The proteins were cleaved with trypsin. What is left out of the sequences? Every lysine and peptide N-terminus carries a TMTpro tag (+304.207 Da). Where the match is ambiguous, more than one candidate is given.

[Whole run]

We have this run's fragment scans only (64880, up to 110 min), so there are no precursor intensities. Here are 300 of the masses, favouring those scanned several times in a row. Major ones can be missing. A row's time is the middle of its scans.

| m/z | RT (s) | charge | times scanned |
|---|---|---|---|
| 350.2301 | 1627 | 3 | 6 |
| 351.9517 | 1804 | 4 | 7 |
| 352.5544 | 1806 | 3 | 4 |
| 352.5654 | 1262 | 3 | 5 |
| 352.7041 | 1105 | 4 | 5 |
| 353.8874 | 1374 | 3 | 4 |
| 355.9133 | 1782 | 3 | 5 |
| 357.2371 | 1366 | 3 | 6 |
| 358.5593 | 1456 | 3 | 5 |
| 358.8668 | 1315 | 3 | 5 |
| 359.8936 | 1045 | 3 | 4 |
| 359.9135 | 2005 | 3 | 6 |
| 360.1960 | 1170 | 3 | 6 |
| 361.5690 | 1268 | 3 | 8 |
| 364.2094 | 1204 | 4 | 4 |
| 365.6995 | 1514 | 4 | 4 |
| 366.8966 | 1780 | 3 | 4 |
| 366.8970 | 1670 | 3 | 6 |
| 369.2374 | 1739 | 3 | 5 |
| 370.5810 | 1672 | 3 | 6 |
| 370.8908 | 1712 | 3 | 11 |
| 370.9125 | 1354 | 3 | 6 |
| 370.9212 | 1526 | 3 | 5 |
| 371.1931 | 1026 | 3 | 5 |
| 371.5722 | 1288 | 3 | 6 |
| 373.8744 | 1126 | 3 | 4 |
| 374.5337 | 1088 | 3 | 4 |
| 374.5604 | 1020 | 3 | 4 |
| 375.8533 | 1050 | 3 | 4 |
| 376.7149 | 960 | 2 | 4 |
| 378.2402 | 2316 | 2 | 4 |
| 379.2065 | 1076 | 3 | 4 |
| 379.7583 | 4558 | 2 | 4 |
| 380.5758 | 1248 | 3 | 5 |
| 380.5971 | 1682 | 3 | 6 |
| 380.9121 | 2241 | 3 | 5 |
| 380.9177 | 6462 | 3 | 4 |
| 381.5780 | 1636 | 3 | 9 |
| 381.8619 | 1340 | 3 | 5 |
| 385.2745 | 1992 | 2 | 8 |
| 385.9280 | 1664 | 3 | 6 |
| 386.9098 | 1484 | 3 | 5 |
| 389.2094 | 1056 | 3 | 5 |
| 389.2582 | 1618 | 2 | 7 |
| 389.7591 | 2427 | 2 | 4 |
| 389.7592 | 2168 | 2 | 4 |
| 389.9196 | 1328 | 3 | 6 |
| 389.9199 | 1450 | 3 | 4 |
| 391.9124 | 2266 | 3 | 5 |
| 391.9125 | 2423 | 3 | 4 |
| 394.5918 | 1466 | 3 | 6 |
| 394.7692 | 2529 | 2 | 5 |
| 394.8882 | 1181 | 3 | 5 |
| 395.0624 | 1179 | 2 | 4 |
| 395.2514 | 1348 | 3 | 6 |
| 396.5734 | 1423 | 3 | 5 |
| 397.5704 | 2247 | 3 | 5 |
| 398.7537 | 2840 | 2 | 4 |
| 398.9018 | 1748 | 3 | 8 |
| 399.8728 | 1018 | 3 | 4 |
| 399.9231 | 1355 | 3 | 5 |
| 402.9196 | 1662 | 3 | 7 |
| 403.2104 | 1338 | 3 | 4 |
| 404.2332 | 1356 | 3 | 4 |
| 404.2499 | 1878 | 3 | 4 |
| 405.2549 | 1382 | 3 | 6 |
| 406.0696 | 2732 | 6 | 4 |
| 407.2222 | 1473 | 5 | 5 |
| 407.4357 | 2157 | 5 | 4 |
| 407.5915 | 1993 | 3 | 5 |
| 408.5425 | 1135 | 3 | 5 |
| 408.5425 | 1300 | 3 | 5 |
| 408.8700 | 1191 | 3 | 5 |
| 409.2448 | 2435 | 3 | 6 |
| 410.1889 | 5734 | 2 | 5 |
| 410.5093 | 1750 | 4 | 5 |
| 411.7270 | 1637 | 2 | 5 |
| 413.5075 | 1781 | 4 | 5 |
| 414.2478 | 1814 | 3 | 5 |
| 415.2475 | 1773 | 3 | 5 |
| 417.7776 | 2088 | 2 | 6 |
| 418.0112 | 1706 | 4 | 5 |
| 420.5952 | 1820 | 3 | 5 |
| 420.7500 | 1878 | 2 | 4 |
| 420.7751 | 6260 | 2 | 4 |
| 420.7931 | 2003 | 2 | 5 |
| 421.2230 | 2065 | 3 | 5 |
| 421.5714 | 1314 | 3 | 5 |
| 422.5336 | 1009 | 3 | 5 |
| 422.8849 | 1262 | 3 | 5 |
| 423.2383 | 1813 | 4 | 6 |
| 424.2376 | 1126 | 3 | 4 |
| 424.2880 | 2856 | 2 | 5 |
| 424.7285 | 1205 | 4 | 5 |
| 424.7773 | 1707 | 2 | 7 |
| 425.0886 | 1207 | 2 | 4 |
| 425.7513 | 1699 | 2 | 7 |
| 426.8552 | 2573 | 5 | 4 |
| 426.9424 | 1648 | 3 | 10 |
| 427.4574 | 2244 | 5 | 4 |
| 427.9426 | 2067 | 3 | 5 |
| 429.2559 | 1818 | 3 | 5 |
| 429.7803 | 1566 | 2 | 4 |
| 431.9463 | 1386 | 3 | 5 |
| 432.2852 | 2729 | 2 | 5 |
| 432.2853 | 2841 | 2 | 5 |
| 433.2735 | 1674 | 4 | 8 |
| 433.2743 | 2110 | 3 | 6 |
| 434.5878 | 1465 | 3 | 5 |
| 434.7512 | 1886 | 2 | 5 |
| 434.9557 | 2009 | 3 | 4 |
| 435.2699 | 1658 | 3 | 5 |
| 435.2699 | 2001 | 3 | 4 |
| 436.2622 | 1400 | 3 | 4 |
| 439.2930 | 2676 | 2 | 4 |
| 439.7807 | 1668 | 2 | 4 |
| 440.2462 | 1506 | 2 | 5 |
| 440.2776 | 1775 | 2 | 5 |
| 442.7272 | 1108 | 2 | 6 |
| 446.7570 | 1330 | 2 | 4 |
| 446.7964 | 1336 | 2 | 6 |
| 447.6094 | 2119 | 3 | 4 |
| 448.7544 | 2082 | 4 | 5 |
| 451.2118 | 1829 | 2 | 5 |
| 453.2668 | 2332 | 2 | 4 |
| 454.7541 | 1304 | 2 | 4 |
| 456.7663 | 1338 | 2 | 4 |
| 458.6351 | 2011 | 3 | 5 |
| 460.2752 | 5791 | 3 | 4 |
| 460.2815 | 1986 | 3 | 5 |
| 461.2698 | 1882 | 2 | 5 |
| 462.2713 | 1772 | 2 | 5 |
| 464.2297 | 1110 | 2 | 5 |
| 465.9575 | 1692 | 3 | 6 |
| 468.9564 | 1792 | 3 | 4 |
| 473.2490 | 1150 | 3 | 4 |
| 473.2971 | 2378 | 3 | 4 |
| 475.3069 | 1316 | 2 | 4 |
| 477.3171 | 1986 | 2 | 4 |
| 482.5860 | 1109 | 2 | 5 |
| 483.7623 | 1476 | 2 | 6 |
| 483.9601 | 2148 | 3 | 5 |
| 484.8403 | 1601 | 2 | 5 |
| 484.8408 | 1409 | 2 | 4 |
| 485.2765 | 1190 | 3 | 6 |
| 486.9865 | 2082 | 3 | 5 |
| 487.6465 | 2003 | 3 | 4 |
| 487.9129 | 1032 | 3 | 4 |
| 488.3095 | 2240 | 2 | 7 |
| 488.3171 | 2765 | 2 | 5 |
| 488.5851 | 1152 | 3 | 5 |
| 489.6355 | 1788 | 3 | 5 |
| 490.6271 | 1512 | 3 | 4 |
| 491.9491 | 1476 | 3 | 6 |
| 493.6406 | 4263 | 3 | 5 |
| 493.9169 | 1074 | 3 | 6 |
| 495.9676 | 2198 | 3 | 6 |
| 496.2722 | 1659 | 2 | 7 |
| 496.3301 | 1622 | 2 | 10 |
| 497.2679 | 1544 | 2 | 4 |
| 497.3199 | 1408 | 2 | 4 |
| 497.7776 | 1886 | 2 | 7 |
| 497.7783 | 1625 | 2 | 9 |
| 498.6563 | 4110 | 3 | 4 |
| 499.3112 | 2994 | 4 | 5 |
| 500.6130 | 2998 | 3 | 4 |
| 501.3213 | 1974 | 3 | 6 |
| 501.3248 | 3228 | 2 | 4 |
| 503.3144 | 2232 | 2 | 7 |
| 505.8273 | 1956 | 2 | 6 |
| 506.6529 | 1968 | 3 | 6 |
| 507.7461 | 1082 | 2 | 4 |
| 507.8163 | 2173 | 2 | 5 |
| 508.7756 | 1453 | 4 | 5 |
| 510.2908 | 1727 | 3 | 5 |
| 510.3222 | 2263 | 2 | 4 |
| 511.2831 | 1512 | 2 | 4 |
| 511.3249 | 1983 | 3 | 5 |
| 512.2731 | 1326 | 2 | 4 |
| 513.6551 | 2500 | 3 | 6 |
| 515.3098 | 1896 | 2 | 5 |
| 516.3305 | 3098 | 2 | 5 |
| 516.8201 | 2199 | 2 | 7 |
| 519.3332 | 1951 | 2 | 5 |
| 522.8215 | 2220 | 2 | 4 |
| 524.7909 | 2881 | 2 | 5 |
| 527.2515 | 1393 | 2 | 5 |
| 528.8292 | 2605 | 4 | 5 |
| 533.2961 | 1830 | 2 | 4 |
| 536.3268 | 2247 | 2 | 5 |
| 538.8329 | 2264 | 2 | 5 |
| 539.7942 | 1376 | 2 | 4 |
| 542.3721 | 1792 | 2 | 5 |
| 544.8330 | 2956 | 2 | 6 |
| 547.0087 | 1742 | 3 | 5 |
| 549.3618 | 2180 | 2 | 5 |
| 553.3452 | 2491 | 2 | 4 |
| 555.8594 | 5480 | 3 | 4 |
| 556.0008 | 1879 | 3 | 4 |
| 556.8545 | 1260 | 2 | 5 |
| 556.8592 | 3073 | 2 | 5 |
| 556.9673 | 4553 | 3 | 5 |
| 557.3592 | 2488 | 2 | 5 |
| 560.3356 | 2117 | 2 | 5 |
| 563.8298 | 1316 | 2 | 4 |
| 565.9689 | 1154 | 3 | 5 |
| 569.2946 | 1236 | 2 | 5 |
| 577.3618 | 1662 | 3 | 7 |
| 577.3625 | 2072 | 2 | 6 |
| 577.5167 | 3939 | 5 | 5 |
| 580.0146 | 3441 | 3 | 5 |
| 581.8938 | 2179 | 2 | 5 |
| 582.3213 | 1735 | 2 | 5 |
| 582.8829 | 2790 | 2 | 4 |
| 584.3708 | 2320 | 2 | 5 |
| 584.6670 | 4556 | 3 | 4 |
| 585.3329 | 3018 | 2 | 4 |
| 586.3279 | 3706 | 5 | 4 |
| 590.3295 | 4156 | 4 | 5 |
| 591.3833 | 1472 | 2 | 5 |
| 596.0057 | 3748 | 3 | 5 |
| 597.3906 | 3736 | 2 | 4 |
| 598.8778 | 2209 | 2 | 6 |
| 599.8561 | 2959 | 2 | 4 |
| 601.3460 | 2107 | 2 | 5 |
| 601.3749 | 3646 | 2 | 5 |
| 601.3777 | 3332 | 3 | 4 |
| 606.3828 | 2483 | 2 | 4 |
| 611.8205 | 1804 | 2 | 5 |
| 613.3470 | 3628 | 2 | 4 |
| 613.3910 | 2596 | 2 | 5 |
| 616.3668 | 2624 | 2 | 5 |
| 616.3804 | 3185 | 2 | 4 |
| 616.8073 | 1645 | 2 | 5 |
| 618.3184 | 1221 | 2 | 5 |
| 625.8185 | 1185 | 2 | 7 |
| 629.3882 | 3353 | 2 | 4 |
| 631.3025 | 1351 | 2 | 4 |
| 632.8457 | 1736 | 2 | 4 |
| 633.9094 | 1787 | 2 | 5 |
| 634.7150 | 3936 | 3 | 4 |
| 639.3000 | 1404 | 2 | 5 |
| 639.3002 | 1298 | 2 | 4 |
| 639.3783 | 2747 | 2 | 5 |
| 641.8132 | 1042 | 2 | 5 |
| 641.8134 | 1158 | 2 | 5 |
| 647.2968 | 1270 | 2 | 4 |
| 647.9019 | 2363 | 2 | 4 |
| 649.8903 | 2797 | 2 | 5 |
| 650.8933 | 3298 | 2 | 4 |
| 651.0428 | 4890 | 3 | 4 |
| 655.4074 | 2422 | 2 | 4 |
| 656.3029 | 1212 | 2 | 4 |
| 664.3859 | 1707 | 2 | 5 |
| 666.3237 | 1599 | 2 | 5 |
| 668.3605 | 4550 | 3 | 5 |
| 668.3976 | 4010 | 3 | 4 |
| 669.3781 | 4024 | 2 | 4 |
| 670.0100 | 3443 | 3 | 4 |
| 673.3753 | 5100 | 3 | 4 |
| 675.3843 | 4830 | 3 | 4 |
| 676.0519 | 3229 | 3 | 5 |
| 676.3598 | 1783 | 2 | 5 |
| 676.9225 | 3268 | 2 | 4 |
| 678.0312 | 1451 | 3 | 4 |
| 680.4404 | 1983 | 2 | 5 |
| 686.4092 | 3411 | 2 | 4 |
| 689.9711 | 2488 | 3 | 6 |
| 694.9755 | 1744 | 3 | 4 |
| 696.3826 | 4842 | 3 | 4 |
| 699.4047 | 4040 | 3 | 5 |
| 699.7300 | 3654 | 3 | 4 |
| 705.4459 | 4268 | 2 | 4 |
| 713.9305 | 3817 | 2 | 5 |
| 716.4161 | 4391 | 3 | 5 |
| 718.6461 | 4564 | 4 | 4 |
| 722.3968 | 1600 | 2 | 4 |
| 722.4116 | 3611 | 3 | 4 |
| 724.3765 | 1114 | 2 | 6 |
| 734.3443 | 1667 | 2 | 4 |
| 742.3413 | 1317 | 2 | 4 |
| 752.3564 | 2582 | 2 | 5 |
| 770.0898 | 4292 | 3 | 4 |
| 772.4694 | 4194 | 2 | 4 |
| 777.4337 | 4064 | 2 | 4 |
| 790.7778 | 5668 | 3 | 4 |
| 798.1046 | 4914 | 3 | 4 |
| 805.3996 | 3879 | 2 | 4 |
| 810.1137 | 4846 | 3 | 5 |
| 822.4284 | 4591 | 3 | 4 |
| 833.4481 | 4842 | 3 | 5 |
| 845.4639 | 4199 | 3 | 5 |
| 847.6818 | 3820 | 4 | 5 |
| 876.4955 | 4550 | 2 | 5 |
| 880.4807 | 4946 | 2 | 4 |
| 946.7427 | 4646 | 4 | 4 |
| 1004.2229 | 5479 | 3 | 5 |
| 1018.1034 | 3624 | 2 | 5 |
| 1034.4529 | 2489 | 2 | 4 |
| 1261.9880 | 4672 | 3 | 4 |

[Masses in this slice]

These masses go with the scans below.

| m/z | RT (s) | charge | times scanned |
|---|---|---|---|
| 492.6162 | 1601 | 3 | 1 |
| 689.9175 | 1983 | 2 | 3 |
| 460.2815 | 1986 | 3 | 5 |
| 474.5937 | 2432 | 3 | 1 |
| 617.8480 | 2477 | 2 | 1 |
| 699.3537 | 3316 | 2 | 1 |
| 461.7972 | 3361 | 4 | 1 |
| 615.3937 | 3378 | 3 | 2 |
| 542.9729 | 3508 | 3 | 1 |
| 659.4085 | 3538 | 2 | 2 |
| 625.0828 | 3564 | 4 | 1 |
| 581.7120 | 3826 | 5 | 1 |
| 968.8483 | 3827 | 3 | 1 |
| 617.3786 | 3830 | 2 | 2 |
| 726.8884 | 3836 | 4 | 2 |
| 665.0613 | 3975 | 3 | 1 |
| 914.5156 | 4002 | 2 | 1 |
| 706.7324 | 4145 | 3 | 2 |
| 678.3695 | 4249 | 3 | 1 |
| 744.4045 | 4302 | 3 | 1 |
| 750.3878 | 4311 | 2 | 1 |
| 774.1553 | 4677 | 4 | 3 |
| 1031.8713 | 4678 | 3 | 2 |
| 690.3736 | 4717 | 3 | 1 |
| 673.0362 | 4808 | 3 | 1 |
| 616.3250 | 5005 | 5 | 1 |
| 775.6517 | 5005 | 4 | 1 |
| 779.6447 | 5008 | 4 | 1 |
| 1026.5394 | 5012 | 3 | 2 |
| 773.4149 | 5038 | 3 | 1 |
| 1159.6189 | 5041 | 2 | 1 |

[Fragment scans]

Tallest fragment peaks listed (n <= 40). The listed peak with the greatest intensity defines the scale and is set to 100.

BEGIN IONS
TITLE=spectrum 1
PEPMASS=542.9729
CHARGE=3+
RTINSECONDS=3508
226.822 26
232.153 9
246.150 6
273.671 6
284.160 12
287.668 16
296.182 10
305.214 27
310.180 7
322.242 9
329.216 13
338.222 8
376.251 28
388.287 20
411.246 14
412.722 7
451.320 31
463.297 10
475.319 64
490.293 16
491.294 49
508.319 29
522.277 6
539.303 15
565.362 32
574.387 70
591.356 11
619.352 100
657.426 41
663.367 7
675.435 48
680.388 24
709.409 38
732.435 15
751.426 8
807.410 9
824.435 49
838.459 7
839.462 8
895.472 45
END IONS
Match: WQLSGGNEK
Certainty: 60%
Could also be: anything else (40%)
Fragment ions:
whole tag	305.214
y(1)	451.320
a(1)	463.297
b(1)	491.294
a(2)	591.356
b(2)	619.352
b(3)	732.435
y(4)	751.426
y(6)	895.472
Likely interfering peptide: AVVTLSADNK, 3+, precursor 542.66. Ions: b(2) 475.319, y(2) 565.362, b(3) 574.387, b(4) 675.435, y(3) 680.388, y(5) 838.459

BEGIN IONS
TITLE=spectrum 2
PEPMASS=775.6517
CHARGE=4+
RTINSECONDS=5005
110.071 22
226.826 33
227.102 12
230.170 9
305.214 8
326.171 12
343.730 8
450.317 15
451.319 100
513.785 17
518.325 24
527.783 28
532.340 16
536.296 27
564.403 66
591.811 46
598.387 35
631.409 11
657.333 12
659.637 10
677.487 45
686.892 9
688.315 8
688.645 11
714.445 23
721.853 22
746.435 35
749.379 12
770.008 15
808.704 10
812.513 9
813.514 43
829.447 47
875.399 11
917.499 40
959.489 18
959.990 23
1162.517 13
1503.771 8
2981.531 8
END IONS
Match: NIVDGNHQMEPGMPESFNVLLK + a sodium ion in place of a proton (+21.982 Da) (site open)
Certainty: 90%
Fragment ions:
immonium H	110.071
internal EP	227.102
whole tag	305.214
y(1)	451.319
b(7)^2+	527.783
b(2)	532.340
y(2)	564.403
b(8)^2+	591.811
b(3)	631.409
b(9)^2+	657.333
y(3)	677.487
y(9)^2+	686.892
b(10)^2+	721.853
b(4)	746.435
y(12)^2+	829.447
b(6)	917.499
y(14)^2+	959.489
y(14)^2+ isotope	959.990
b(18)^2+	1162.517

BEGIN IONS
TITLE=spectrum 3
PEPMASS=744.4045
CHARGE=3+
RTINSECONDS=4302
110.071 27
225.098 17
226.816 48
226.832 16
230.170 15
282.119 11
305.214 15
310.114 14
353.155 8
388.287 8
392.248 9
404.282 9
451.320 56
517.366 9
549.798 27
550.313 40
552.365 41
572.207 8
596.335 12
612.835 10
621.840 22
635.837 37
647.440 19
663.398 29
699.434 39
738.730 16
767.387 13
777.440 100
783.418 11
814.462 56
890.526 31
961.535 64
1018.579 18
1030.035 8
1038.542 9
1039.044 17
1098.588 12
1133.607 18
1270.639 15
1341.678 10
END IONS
Match: SGTLNIAGN(deam)HFDFTK
Certainty: 99%
Fragment ions:
immonium H	110.071
whole tag	305.214
internal GN(deam)H	310.114
b(1)	392.248
y(1)	451.320
y(6)^2+	549.798
b(3)	550.313
y(2)	552.365
b(10)^2+	635.837
b(4)	663.398
y(3)	699.434
precursor-17^3+	738.730
b(5)	777.440
y(4)	814.462
b(6)	890.526
y(5)	961.535
b(8)	1018.579
y(6)	1098.588
b(9)	1133.607
y(8)	1270.639
y(9)	1341.678

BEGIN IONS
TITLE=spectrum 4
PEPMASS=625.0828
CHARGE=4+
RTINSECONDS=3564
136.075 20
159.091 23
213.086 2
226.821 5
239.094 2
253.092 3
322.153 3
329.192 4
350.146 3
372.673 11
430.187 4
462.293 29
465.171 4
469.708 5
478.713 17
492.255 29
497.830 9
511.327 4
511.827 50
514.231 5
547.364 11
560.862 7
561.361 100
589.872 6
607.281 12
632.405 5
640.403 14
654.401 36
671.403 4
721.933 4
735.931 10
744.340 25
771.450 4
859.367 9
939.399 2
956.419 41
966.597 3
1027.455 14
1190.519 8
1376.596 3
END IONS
Match: KGEVVWYAPDHDYGPR
Certainty: 99%
Fragment ions:
immonium Y	136.075
immonium W	159.091
internal PD	213.086
internal DH	253.092
internal WY-28	322.153
y(3)	329.192
internal WY	350.146
y(6)^2+	372.673
y(7)^2+	430.187
b(3)^2+	462.293
internal PDHD	465.171
y(8)-18^2+	469.708
y(8)^2+	478.713
y(4)	492.255
b(4)^2+	511.827
y(9)^2+	514.231
b(5)^2+	561.361
y(5)	607.281
b(6)^2+	654.401
b(7)^2+	735.931
y(6)	744.340
b(8)^2+	771.450
y(7)	859.367
y(8)-17	939.399
y(8)	956.419
y(9)	1027.455
y(10)	1190.519
y(11)	1376.596

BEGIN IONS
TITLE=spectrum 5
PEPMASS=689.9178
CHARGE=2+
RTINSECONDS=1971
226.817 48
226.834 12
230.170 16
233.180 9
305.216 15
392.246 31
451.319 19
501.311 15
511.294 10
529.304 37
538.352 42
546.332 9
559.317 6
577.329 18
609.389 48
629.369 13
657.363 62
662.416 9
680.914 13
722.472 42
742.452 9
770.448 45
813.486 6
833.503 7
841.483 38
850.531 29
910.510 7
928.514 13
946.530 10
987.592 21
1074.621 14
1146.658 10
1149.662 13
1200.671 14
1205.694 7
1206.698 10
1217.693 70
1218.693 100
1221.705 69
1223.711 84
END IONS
Match: SHQLASK
Certainty: 99%
Fragment ions:
whole tag	305.216
b(1)	392.246
y(1)	451.319
a(2)	501.311
b(2)-18	511.294
b(2)	529.304
y(2)	538.352
y(3)	609.389
a(3)	629.369
b(3)	657.363
precursor-18^2+	680.914
y(4)	722.472
a(4)	742.452
b(4)	770.448
a(5)	813.486
y(5)-17	833.503
b(5)	841.483
y(5)	850.531
b(6)-18	910.510
b(6)	928.514
y(6)	987.592

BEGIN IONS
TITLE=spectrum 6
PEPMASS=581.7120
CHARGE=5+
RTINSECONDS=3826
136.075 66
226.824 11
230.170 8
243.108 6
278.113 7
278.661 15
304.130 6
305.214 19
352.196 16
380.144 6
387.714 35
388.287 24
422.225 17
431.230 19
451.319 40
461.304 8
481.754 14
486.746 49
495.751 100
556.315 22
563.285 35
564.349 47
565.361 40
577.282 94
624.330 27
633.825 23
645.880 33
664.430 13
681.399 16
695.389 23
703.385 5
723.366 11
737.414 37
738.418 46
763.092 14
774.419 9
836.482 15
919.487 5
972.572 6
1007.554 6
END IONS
Match: NHFASEYIYNAYKDEK
Certainty: 99%
Fragment ions:
immonium Y	136.075
internal YN	278.113
b(2)^2+	278.661
whole tag	305.214
b(3)^2+	352.196
internal SEY	380.144
b(4)^2+	387.714
b(5)-18^2+	422.225
b(5)^2+	431.230
y(1)	451.319
b(6)-18^2+	486.746
b(6)^2+	495.751
b(2)	556.315
y(4)^2+	564.349
b(7)^2+	577.282
b(8)^2+	633.825
y(5)^2+	645.880
y(6)^2+	681.399
y(3)	695.389
b(3)	703.385
y(7)^2+	738.418
b(4)	774.419
Likely interfering peptide: GDFIVNQVNK, 3+, precursor 581.34. Ions: y(2) 565.361, b(3) 624.330, y(3) 664.430, b(4) 737.414, b(5) 836.482

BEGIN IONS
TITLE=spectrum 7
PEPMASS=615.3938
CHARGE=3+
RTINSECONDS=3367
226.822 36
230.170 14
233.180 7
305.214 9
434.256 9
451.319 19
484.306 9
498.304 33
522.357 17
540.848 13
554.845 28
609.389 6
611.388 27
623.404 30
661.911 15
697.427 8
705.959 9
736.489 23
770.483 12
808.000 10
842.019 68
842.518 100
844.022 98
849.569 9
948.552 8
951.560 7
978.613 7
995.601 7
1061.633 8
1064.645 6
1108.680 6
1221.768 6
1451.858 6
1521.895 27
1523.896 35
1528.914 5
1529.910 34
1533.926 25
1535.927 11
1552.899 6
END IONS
Match: EKEILTAK
Certainty: 99%
Fragment ions:
whole tag	305.214
b(1)	434.256
y(1)	451.319
b(3)^2+	498.304
y(2)	522.357
b(4)^2+	554.845
precursor-18^3+	609.389
b(5)^2+	611.388
y(3)	623.404
b(6)^2+	661.911
b(7)^2+	697.427
y(7)^2+	705.959
y(4)	736.489
y(5)	849.569
y(6)	978.613
b(3)	995.601
b(4)	1108.680
b(5)	1221.768

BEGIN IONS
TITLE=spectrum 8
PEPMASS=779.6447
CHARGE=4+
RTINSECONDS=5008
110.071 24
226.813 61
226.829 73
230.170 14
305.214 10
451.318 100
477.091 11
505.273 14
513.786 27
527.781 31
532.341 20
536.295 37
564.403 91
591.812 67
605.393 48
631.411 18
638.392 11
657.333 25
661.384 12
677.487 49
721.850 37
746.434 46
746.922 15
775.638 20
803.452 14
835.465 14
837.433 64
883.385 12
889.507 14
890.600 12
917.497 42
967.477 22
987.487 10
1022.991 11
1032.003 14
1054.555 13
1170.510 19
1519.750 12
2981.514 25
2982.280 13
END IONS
Relative to scan 2, this peptide measures about 15.97 Da heavier. Shared peaks include scan 2's b(6), b(7)^2+, b(8)^2+, b(9)^2+, b(10)^2+, y(1), y(2) and y(3). Shifted by that mass, divided by the ion's charge: that scan's b(18)^2+ to 1170.510, y(12)^2+ to 837.433, y(14)^2+ to 967.477.
Match: NIVDGNHQMEPGMPESFNVLLK and a potassium ion in place of a proton (+37.956 Da), position not fixed by the fragments
Certainty: 90%
Fragment ions:
immonium H	110.071
whole tag	305.214
y(1)	451.318
b(7)^2+	527.781
b(2)	532.341
y(2)	564.403
b(8)^2+	591.812
b(3)	631.411
b(9)^2+	657.333
y(3)	677.487
b(10)^2+	721.850
b(4)	746.434
b(5)	803.452
y(12)^2+	837.433
a(6)	889.507
y(5)	890.600
b(6)	917.497
y(14)^2+	967.477
y(15)-17^2+	1022.991
b(7)	1054.555
b(18)^2+	1170.510

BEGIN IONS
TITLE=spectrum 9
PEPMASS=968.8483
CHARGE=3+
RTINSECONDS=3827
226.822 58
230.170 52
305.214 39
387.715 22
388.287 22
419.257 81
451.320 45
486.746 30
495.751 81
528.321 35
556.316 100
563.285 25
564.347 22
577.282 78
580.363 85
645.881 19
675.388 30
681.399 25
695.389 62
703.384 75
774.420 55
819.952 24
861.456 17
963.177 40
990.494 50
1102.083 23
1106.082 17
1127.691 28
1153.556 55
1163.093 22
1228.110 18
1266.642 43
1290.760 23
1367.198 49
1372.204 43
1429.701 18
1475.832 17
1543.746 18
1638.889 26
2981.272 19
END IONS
The same neutral mass as scan 6, in a different charge state and at about the same time. The peaks in common include that scan's b(4)^2+, b(6)^2+, b(7)^2+, y(1), y(3), y(4)^2+, y(5)^2+ and y(6)^2+.
Match: NHFASEYIYNAYKDEK
Certainty: 99%
Fragment ions:
whole tag	305.214
b(4)^2+	387.715
b(1)	419.257
y(1)	451.320
b(6)-18^2+	486.746
b(6)^2+	495.751
a(2)	528.321
b(2)	556.316
y(4)^2+	564.347
b(7)^2+	577.282
y(2)	580.363
y(5)^2+	645.881
a(3)	675.388
y(6)^2+	681.399
y(3)	695.389
b(3)	703.384
b(4)	774.420
y(8)^2+	819.952
b(5)	861.456
precursor-17^3+	963.177
b(6)	990.494
y(4)	1127.691
b(7)	1153.556
b(14)^2+	1163.093
b(8)	1266.642
y(5)	1290.760
b(9)	1429.701
y(7)	1475.832
b(10)	1543.746
y(8)	1638.889

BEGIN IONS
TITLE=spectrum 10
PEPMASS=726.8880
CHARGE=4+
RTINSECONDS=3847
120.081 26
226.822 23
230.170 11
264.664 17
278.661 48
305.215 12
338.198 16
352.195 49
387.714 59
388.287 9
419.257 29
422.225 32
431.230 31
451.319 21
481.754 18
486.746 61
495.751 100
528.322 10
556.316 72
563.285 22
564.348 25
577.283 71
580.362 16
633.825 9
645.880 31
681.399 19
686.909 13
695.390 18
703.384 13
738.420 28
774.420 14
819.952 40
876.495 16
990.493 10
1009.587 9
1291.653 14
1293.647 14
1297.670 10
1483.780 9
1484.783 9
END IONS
The same neutral mass as scan 9, at another charge and at about the same time. Shared peaks include scan 9's b(7)^2+, y(1), y(2), y(3), y(4)^2+, y(5)^2+, y(6)^2+ and y(8)^2+.
Match: NHFASEYIYNAYKDEK
Certainty: 99%
Fragment ions:
immonium F	120.081
b(2)^2+	278.661
whole tag	305.215
b(3)^2+	352.195
b(4)^2+	387.714
b(1)	419.257
b(5)-18^2+	422.225
b(5)^2+	431.230
y(1)	451.319
b(6)-18^2+	486.746
b(6)^2+	495.751
a(2)	528.322
b(2)	556.316
y(4)^2+	564.348
b(7)^2+	577.283
y(2)	580.362
b(8)^2+	633.825
y(5)^2+	645.880
y(6)^2+	681.399
y(3)	695.390
b(3)	703.384
y(7)^2+	738.420
b(4)	774.420
y(8)^2+	819.952
y(9)^2+	876.495
b(6)	990.493

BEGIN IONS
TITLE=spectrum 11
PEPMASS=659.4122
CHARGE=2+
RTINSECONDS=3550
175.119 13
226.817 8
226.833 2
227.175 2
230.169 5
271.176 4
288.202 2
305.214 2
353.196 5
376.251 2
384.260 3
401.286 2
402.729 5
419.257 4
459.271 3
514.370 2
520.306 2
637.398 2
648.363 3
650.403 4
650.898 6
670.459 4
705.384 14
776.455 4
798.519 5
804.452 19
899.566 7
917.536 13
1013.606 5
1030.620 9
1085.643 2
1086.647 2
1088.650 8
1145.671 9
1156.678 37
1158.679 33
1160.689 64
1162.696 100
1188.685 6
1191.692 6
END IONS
Match: NTQGVILIR
Certainty: 99%
Fragment ions:
y(1)	175.119
y(2)-17	271.176
y(2)	288.202
whole tag	305.214
y(3)-17	384.260
y(3)	401.286
b(1)	419.257
y(4)	514.370
b(2)	520.306
b(3)	648.363
precursor-18^2+	650.403
precursor-17^2+	650.898
y(6)	670.459
b(4)	705.384
a(5)	776.455
y(7)	798.519
b(5)	804.452
y(8)	899.566
b(6)	917.536
b(7)	1030.620

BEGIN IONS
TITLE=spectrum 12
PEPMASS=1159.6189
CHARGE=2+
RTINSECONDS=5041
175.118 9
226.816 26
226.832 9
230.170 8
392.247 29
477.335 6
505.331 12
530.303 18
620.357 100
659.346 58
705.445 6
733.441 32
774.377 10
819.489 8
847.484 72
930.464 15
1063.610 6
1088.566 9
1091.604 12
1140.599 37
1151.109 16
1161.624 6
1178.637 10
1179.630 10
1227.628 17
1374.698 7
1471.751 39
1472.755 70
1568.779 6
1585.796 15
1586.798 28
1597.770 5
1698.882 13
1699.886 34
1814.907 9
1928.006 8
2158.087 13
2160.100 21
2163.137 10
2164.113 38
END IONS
Match: SLDINPFSPIGVDEQQVR
Certainty: 99%
Fragment ions:
y(1)	175.118
b(1)	392.247
a(2)	477.335
b(2)	505.331
y(4)	530.303
b(3)	620.357
y(5)	659.346
a(4)	705.445
b(4)	733.441
y(6)	774.377
a(5)	819.489
b(5)	847.484
y(8)	930.464
a(7)	1063.610
b(7)	1091.604
y(10)	1140.599
precursor-17^2+	1151.109
b(8)	1178.637
b(8) isotope	1179.630
y(11)	1227.628
y(12)	1374.698
y(13)	1471.751
y(14)-17	1568.779
y(14)	1585.796
y(14) isotope	1586.798
y(15)	1698.882

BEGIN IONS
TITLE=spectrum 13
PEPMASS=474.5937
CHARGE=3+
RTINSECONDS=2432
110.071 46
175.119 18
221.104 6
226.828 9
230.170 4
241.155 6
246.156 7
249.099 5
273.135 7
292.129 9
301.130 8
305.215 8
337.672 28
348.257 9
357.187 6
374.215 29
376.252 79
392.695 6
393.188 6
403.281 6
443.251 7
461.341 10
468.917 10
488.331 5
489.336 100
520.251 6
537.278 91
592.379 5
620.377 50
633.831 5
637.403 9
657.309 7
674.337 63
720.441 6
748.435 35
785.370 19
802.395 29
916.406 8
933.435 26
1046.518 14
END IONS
Match: AIMQHYQAR
Certainty: 99%
Fragment ions:
immonium H	110.071
y(1)	175.119
y(2)	246.156
internal HY-28	273.135
internal YQ	292.129
internal HY	301.130
whole tag	305.215
y(5)^2+	337.672
a(1)	348.257
y(3)-17	357.187
y(3)	374.215
b(1)	376.252
y(6)-17^2+	393.188
b(5)^2+	443.251
a(2)	461.341
precursor-17^3+	468.917
b(2)	489.336
y(4)-17	520.251
y(4)	537.278
a(3)	592.379
b(3)	620.377
y(5)-17	657.309
y(5)	674.337
a(4)	720.441
b(4)	748.435
y(6)-17	785.370
y(6)	802.395
y(7)-17	916.406
y(7)	933.435
y(8)	1046.518

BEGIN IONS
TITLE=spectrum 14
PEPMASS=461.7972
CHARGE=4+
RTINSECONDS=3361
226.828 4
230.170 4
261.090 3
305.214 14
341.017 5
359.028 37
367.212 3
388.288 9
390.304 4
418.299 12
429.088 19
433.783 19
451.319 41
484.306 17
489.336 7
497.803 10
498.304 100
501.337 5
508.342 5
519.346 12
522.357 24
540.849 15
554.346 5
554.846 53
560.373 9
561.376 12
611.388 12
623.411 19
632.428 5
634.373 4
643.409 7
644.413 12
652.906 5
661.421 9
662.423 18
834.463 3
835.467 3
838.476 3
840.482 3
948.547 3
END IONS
The same neutral mass as scan 7, at another charge and at about the same time. Recurring here: that scan's b(3)^2+, b(4)^2+, b(5)^2+, y(1) and y(2).
Match: EKEILTAK
Certainty: 99%
Fragment ions:
whole tag	305.214
b(2)^2+	433.783
y(1)	451.319
b(3)^2+	498.304
y(2)	522.357
b(4)^2+	554.846
b(5)^2+	611.388
b(6)-18^2+	652.906

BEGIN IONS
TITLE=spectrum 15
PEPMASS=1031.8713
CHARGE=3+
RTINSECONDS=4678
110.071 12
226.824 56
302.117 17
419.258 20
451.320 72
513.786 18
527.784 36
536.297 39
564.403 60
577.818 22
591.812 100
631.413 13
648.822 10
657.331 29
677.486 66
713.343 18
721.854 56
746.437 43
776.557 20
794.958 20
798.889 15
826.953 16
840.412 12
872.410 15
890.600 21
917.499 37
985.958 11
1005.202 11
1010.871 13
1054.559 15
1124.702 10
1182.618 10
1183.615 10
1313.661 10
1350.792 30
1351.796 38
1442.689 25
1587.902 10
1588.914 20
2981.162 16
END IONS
Relative to scan 2, the neutral mass is about 5.99 Da lighter. The peaks in common include that scan's b(6), b(7)^2+, b(8)^2+, b(9)^2+, b(10)^2+, y(1), y(2) and y(3).
Match: NIVDGNHQMEPGM(ox)PESFNVLLK
Certainty: 99%
Fragment ions:
immonium H	110.071
internal PGM(ox)	302.117
b(1)	419.258
y(1)	451.320
b(7)^2+	527.784
y(2)	564.403
b(8)^2+	591.812
b(3)	631.413
b(9)-17^2+	648.822
b(9)^2+	657.331
y(3)	677.486
b(10)-17^2+	713.343
b(10)^2+	721.854
b(4)	746.437
y(4)	776.557
b(12)^2+	798.889
b(13)^2+	872.410
y(5)	890.600
b(6)	917.499
b(7)	1054.559
y(7)	1124.702
b(8)	1182.618
b(8) isotope	1183.615
b(9)	1313.661
y(9)	1350.792
y(9) isotope	1351.796
b(10)	1442.689
y(12)-64	1587.902

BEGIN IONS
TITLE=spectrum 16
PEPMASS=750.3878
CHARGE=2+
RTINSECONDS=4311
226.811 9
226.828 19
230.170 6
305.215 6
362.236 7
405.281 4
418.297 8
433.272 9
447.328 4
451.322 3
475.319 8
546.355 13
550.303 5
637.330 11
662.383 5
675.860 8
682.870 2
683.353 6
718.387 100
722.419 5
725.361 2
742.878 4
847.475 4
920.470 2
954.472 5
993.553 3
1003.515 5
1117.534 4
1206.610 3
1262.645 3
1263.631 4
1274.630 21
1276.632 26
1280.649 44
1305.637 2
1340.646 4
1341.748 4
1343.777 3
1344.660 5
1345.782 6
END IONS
Match: QM(ox)LMSWVER
Certainty: 70%
Could also be: QMLM(ox)SWVER (15%)
Fragment ions, taking the likeliest candidate:
whole tag	305.215
a(1)	405.281
b(1)	433.272
precursor-64^2+	718.387
y(7)	920.470

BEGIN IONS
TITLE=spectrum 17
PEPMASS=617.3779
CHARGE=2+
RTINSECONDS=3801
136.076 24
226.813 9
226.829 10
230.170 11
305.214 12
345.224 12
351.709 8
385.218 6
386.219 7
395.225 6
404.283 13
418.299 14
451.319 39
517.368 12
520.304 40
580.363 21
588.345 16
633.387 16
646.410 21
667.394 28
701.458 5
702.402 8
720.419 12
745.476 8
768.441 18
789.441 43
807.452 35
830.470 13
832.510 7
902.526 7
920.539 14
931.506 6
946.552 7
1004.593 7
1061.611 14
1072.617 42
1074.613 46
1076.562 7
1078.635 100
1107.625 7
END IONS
Match: VLEVSNLR
Certainty: 90%
Fragment ions:
whole tag	305.214
y(3)-17	385.218
b(1)	404.283
b(2)	517.368
y(5)	588.345
b(3)	646.410
b(4)	745.476
y(7)	830.470
b(5)	832.510
b(6)	946.552
Likely interfering peptide: TNLSSLYTSEK, 3+, precursor 617.68. Ions: y(1) 451.319, b(2) 520.304, y(2) 580.363, b(3) 633.387, y(3) 667.394, b(4) 720.419, y(4) 768.441, b(5) 807.452, b(6) 920.539, y(5) 931.506

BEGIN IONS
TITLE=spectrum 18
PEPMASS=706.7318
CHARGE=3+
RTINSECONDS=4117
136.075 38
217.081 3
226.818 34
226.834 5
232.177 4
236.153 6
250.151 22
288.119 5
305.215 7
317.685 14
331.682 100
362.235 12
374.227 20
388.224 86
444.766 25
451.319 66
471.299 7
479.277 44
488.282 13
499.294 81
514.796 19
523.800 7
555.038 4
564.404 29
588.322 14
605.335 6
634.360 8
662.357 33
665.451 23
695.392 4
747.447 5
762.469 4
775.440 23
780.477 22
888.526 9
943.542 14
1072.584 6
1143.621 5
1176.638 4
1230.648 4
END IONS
Match: GHYLLSAEYDTLK
Certainty: 99%
Fragment ions:
immonium Y	136.075
internal DT	217.081
b(2)^2+	250.151
internal SAE	288.119
whole tag	305.215
b(3)^2+	331.682
b(1)	362.235
b(4)^2+	388.224
b(5)^2+	444.766
y(1)	451.319
a(2)	471.299
b(6)-18^2+	479.277
b(6)^2+	488.282
b(2)	499.294
b(7)-18^2+	514.796
b(7)^2+	523.800
y(2)	564.404
b(8)^2+	588.322
a(3)	634.360
b(3)	662.357
y(3)	665.451
a(4)	747.447
y(4)-18	762.469
b(4)	775.440
y(4)	780.477
b(5)	888.526
y(5)	943.542
y(6)	1072.584
y(7)	1143.621
y(8)	1230.648

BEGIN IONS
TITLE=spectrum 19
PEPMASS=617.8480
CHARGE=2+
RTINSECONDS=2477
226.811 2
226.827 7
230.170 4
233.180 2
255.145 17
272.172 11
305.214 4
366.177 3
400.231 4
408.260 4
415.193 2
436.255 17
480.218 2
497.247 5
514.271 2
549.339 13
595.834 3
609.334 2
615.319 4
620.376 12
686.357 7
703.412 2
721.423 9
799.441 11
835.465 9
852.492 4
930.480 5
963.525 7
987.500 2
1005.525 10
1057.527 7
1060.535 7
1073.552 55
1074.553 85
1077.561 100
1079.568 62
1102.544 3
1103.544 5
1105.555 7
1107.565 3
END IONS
Match: MIATNQPR
Certainty: 99%
Fragment ions:
y(2)-17	255.145
y(2)	272.172
whole tag	305.214
y(3)	400.231
a(1)	408.260
internal ATNQ	415.193
b(1)	436.255
y(4)-17	497.247
y(4)	514.271
b(2)	549.339
precursor-17^2+	609.334
y(5)	615.319
b(3)	620.376
y(6)	686.357
b(4)-18	703.412
b(4)	721.423
y(7)	799.441
b(5)	835.465
b(6)	963.525

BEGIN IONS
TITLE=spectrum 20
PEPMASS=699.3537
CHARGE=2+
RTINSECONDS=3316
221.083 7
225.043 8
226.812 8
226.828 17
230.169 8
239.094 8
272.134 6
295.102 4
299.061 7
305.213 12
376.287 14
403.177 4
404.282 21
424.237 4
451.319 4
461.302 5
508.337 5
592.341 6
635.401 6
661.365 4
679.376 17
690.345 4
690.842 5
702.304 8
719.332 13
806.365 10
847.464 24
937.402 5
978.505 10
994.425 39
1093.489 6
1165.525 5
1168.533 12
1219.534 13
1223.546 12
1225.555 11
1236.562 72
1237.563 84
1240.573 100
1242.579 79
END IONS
Match: VGMSPAMMNR
Certainty: 99%
Fragment ions:
y(2)-17	272.134
whole tag	305.213
a(1)	376.287
y(3)-17	403.177
b(1)	404.282
b(2)	461.302
b(3)	592.341
b(4)-18	661.365
b(4)	679.376
precursor-18^2+	690.345
precursor-17^2+	690.842
y(6)-17	702.304
y(6)	719.332
y(7)	806.365
b(6)	847.464
y(8)	937.402
b(7)	978.505
y(9)	994.425

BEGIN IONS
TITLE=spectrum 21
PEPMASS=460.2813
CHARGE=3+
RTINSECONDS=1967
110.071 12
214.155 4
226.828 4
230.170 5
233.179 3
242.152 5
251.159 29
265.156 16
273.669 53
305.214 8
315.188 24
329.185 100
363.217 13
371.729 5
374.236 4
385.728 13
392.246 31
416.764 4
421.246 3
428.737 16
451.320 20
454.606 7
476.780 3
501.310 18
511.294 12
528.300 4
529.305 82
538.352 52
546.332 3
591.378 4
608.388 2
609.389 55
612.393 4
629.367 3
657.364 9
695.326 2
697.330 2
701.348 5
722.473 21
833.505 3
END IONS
The same neutral mass as scan 5, in a different charge state and at about the same time. Recurring here: scan 5's b(1), b(2), b(3), y(1), y(2), y(3) and y(4).
Match: SHQLASK
Certainty: 99%
Fragment ions:
immonium H	110.071
b(2)^2+	265.156
whole tag	305.214
b(3)^2+	329.185
b(4)^2+	385.728
b(1)	392.246
y(5)-18^2+	416.764
b(5)^2+	421.246
y(1)	451.320
precursor-17^3+	454.606
a(2)	501.310
b(2)-18	511.294
b(2)	529.305
y(2)	538.352
y(3)-18	591.378
y(3)	609.389
a(3)	629.367
b(3)	657.364
y(4)	722.473
y(5)-17	833.505

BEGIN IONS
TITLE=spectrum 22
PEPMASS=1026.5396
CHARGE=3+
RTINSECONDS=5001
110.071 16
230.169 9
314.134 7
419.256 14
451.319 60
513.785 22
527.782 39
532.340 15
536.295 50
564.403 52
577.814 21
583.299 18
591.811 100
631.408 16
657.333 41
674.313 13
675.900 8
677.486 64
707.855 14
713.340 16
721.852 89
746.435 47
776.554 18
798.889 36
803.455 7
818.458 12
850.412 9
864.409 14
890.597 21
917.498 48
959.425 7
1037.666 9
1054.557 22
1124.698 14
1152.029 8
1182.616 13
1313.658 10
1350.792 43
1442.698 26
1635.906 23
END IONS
Compared with scan 15, this peptide measures about 16.00 Da lighter. The peaks in common include scan 15's b(12)^2+, y(1), y(2), y(3), y(4), y(5), y(7) and y(9). Moved by the same mass, divided by the ion's charge: that scan's b(13)^2+ to 864.409.
Match: NIVDGNHQMEPGMPESFNVLLK
Certainty: 99%
Fragment ions:
immonium H	110.071
internal PES	314.134
b(1)	419.256
y(1)	451.319
b(7)^2+	527.782
b(2)	532.340
y(2)	564.403
b(8)-17^2+	583.299
b(8)^2+	591.811
b(3)	631.408
b(9)^2+	657.333
internal PESFNV	674.313
y(9)^2+	675.900
y(3)	677.486
b(10)-17^2+	713.340
b(10)^2+	721.852
b(4)	746.435
y(4)	776.554
b(12)^2+	798.889
b(5)	803.455
y(12)^2+	818.458
b(13)^2+	864.409
y(5)	890.597
b(6)	917.498
y(6)	1037.666
b(7)	1054.557
y(7)	1124.698
b(8)	1182.616
b(9)	1313.658
y(9)	1350.792
b(10)	1442.698
y(12)	1635.906

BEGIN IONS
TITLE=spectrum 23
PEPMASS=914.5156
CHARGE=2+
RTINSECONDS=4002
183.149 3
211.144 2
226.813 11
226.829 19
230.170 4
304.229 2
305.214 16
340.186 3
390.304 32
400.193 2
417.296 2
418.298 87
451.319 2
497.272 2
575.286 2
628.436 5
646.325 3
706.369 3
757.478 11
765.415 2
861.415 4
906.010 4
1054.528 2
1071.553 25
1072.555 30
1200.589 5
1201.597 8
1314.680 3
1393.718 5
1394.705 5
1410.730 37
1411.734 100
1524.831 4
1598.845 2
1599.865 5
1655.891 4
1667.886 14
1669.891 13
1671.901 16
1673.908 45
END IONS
Match: LPIEPISQASANQR
Certainty: 90%
Fragment ions:
internal PI-28	183.149
internal PI	211.144
whole tag	305.214
internal PIE	340.186
a(1)	390.304
y(3)-17	400.193
b(1)	418.298
internal PISQA	497.272
y(5)	575.286
b(3)	628.436
y(6)	646.325
b(4)	757.478
y(8)	861.415
precursor-17^2+	906.010
y(10)-17	1054.528
y(10)	1071.553
y(10) isotope	1072.555
y(11)	1200.589
y(13)-17	1393.718
y(13)	1410.730

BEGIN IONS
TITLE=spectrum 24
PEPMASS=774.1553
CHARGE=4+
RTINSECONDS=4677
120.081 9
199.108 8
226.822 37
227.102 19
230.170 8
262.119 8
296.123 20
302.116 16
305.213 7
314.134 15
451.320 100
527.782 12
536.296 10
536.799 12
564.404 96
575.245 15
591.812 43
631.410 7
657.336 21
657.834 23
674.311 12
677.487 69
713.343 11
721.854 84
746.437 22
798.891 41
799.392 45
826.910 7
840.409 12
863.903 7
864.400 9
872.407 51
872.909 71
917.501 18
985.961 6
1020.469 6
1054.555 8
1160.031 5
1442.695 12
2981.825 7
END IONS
Same neutral mass as scan 15, at another charge and at about the same time. The peaks in common include that scan's b(9)^2+, b(10), b(10)^2+, b(12)^2+, b(13)^2+, y(1), y(2) and y(3).
Match: NIVDGNHQMEPGM(ox)PESFNVLLK
Certainty: 99%
Fragment ions:
immonium F	120.081
internal EP-28	199.108
internal EP	227.102
internal FN	262.119
internal PES-18	296.123
internal PGM(ox)	302.116
whole tag	305.213
internal PES	314.134
y(1)	451.320
b(7)^2+	527.782
y(2)	564.404
internal PESFN	575.245
b(8)^2+	591.812
b(3)	631.410
b(9)^2+	657.336
b(9)^2+ isotope	657.834
internal PESFNV	674.311
y(3)	677.487
b(10)-17^2+	713.343
b(10)^2+	721.854
b(4)	746.437
b(12)^2+	798.891
b(12)^2+ isotope	799.392
b(13)-17^2+	863.903
b(13)-17^2+ isotope	864.400
b(13)^2+	872.407
b(13)^2+ isotope	872.909
b(6)	917.501
b(7)	1054.555
b(10)	1442.695

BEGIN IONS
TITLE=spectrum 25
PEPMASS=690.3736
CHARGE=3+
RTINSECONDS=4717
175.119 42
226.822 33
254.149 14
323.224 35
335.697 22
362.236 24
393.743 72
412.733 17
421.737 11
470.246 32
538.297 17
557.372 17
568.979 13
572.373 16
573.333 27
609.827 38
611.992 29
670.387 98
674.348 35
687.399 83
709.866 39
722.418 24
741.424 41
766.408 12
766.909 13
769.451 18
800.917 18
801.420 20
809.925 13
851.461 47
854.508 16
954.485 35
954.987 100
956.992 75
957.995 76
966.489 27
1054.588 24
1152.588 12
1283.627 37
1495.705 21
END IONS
Match: LRPDMSVDEAISYIR
Certainty: 99%
Fragment ions:
y(1)	175.119
b(4)^2+	393.743
y(4)	538.297
b(2)-17	557.372
b(8)^2+	609.827
b(9)^2+	674.348
b(10)^2+	709.866
y(6)	722.418
b(11)^2+	766.408
b(11)^2+ isotope	766.909
b(4)-17	769.451
b(12)-18^2+	800.917
b(12)-18^2+ isotope	801.420
b(12)^2+	809.925
y(7)	851.461
y(8)	966.489
y(10)	1152.588
y(11)	1283.627
y(13)	1495.705

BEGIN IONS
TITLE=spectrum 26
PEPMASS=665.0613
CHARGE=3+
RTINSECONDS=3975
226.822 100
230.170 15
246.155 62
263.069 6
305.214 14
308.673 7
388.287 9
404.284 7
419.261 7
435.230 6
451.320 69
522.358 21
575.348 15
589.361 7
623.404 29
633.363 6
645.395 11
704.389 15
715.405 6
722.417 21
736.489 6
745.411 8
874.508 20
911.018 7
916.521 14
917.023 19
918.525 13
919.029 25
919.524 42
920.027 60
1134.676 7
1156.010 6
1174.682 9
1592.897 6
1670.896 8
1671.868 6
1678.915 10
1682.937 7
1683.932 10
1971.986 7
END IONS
Match: NAVDAAKALGIDAR
Certainty: 90%
Fragment ions:
y(2)	246.155
whole tag	305.214
b(1)	419.261
b(3)	589.361
y(10)^2+	645.395
b(4)	704.389
y(7)	715.405
b(12)^2+	874.508

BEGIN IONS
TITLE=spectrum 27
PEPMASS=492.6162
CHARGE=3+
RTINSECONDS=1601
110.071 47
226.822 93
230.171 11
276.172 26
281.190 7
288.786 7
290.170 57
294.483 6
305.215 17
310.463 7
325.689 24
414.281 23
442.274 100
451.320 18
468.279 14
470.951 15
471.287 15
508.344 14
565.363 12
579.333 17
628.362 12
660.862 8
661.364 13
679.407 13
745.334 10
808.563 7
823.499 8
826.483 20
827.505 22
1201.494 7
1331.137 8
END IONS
Match: HHAFNNK
Certainty: 99%
Fragment ions:
immonium H	110.071
b(2)^2+	290.170
whole tag	305.215
b(3)^2+	325.689
a(1)	414.281
b(1)	442.274
y(1)	451.320
y(2)	565.363
b(2)	579.333
y(3)	679.407
y(4)	826.483

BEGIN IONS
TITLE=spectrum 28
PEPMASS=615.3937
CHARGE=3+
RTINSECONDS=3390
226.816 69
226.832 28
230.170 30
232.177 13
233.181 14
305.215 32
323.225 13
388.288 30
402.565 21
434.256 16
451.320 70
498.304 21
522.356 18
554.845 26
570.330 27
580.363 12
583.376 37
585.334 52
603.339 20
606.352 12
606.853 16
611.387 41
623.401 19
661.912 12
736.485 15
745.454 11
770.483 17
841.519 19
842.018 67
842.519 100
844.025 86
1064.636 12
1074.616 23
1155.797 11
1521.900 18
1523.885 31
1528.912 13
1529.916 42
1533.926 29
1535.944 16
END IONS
The same precursor as scan 7 and at about the same time. Recurring here: that scan's b(3)^2+, b(4)^2+, b(5)^2+, b(6)^2+, y(1), y(2), y(3) and y(4).
Match: EKEILTAK
Certainty: 99%
Fragment ions:
whole tag	305.215
b(1)	434.256
y(1)	451.320
b(3)^2+	498.304
y(2)	522.356
b(4)^2+	554.845
b(5)^2+	611.387
y(3)	623.401
b(6)^2+	661.912
y(4)	736.485

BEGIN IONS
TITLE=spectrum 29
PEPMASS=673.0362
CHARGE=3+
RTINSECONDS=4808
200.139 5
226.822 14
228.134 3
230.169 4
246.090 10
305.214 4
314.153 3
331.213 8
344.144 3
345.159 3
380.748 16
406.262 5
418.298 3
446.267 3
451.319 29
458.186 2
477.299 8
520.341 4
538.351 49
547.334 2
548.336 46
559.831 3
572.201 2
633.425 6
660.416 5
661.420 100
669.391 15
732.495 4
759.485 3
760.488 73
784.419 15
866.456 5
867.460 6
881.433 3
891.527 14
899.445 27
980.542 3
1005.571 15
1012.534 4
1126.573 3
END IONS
Match: TAALVMNIDDMSK
Certainty: 99%
Fragment ions:
internal NI-28	200.139
internal NI	228.134
internal MN	246.090
whole tag	305.214
internal IDD	344.144
internal VMN	345.159
b(1)	406.262
y(1)	451.319
internal NIDD	458.186
b(2)	477.299
a(3)	520.341
y(2)	538.351
b(3)	548.336
a(4)	633.425
b(4)	661.420
y(3)	669.391
a(5)	732.495
b(5)	760.488
y(4)	784.419
y(5)-18	881.433
b(6)	891.527
y(5)	899.445
b(7)	1005.571
y(6)	1012.534
y(7)	1126.573

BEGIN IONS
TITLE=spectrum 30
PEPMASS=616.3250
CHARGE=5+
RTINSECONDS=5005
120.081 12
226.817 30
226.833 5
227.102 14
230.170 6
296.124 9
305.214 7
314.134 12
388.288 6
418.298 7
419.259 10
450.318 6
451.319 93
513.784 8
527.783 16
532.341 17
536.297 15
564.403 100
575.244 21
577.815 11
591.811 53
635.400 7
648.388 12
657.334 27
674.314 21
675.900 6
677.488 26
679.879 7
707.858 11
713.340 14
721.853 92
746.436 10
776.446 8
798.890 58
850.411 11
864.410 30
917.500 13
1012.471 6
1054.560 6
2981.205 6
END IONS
The same neutral mass as scan 22, at another charge and at about the same time. Shared peaks include scan 22's b(9)^2+, b(10)^2+, b(12)^2+, b(13)^2+, y(1), y(2), y(3) and y(9)^2+.
Match: NIVDGNHQMEPGMPESFNVLLK
Certainty: 99%
Fragment ions:
immonium F	120.081
internal EP	227.102
internal PES-18	296.124
whole tag	305.214
internal PES	314.134
b(1)	419.259
y(1)	451.319
b(7)^2+	527.783
b(2)	532.341
y(2)	564.403
internal PESFN	575.244
b(8)^2+	591.811
b(9)^2+	657.334
internal PESFNV	674.314
y(9)^2+	675.900
y(3)	677.488
b(10)-17^2+	713.340
b(10)^2+	721.853
b(4)	746.436
b(12)^2+	798.890
b(13)^2+	864.410
b(6)	917.500
b(7)	1054.560

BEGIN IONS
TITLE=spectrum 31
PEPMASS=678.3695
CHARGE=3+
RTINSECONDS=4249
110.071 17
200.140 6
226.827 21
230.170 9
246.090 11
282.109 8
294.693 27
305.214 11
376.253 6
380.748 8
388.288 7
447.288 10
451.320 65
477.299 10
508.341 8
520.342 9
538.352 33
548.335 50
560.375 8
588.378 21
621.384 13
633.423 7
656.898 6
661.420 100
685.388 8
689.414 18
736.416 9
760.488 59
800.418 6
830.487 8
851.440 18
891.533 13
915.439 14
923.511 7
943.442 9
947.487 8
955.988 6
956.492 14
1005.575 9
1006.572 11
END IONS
Against scan 29, the neutral mass is about 16.00 Da heavier. Recurring here: that scan's b(2), b(3), b(4), b(5), b(6), b(7), y(1) and y(2). Moved by the same mass: that scan's y(3) to 685.388, y(4) to 800.418, y(5) to 915.439.
Match: TAALVMNIDDM(ox)SK
Certainty: 99%
Fragment ions:
internal MN	246.090
whole tag	305.214
y(1)	451.320
b(2)	477.299
a(3)	520.342
y(2)	538.352
b(3)	548.335
a(4)	633.423
b(4)	661.420
y(3)	685.388
y(4)-64	736.416
b(5)	760.488
y(4)	800.418
y(5)-64	851.440
b(6)	891.533
y(5)	915.439
b(7)	1005.575
b(7) isotope	1006.572

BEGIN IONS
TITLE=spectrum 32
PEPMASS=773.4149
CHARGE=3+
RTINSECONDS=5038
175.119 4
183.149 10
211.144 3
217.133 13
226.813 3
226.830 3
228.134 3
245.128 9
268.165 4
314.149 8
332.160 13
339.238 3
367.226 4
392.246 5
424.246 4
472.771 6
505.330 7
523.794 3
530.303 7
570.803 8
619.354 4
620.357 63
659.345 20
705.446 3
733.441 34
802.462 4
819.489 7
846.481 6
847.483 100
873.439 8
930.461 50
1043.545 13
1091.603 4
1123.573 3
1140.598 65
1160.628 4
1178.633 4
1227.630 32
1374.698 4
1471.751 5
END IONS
The same neutral mass as scan 12, in a different charge state and at about the same time. Recurring here: that scan's y(1), y(4), y(5), y(8), y(10), y(11), y(12) and y(13).
Match: SLDINPFSPIGVDEQQVR
Certainty: 99%
Fragment ions:
y(1)	175.119
internal PI-28	183.149
internal PI	211.144
internal PF-28	217.133
internal IN	228.134
internal PF	245.128
internal PIG	268.165
internal PFS-18	314.149
internal PFS	332.160
b(1)	392.246
b(2)	505.330
y(4)	530.303
y(10)^2+	570.803
b(3)	620.357
y(5)	659.345
a(4)	705.446
b(4)	733.441
a(5)	819.489
b(5)	847.483
y(7)	873.439
y(8)	930.461
y(9)	1043.545
b(7)	1091.603
y(10)-17	1123.573
y(10)	1140.598
b(8)-18	1160.628
b(8)	1178.633
y(11)	1227.630
y(12)	1374.698
y(13)	1471.751

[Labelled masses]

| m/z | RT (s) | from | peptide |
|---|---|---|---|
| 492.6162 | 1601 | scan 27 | HHAFNNK |
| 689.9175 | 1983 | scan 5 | SHQLASK |
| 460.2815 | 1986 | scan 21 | SHQLASK |
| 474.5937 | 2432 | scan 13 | AIMQHYQAR |
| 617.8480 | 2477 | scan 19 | MIATNQPR |
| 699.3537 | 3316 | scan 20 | VGMSPAMMNR |
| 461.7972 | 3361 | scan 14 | EKEILTAK |
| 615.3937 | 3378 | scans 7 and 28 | EKEILTAK |
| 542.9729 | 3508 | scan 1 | WQLSGGNEK (uncertain) |
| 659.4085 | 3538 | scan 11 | NTQGVILIR |
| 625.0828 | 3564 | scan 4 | KGEVVWYAPDHDYGPR |
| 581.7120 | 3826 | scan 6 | NHFASEYIYNAYKDEK |
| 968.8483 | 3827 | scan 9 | NHFASEYIYNAYKDEK |
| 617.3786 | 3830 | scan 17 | VLEVSNLR |
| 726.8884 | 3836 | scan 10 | NHFASEYIYNAYKDEK |
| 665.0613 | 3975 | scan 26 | NAVDAAKALGIDAR |
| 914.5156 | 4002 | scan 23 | LPIEPISQASANQR |
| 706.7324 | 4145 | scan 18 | GHYLLSAEYDTLK |
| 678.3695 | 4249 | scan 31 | TAALVMNIDDM(ox)SK |
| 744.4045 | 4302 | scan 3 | SGTLNIAGN(deam)HFDFTK |
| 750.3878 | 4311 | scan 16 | QM(ox)LMSWVER (site uncertain) |
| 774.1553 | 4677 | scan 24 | NIVDGNHQMEPGM(ox)PESFNVLLK |
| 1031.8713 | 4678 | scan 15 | NIVDGNHQMEPGM(ox)PESFNVLLK |
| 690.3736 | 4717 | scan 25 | LRPDMSVDEAISYIR |
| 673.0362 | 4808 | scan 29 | TAALVMNIDDMSK |
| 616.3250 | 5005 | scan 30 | NIVDGNHQMEPGMPESFNVLLK |
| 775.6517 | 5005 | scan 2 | NIVDGNHQMEPGMPESFNVLLK, carrying a sodium ion in place of a proton (+21.982 Da) at an undetermined site |
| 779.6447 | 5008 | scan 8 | NIVDGNHQMEPGMPESFNVLLK, carrying a potassium ion in place of a proton (+37.956 Da) at an undetermined site |
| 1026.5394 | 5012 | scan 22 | NIVDGNHQMEPGMPESFNVLLK |
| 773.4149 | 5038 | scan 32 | SLDINPFSPIGVDEQQVR |
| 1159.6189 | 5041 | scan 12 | SLDINPFSPIGVDEQQVR |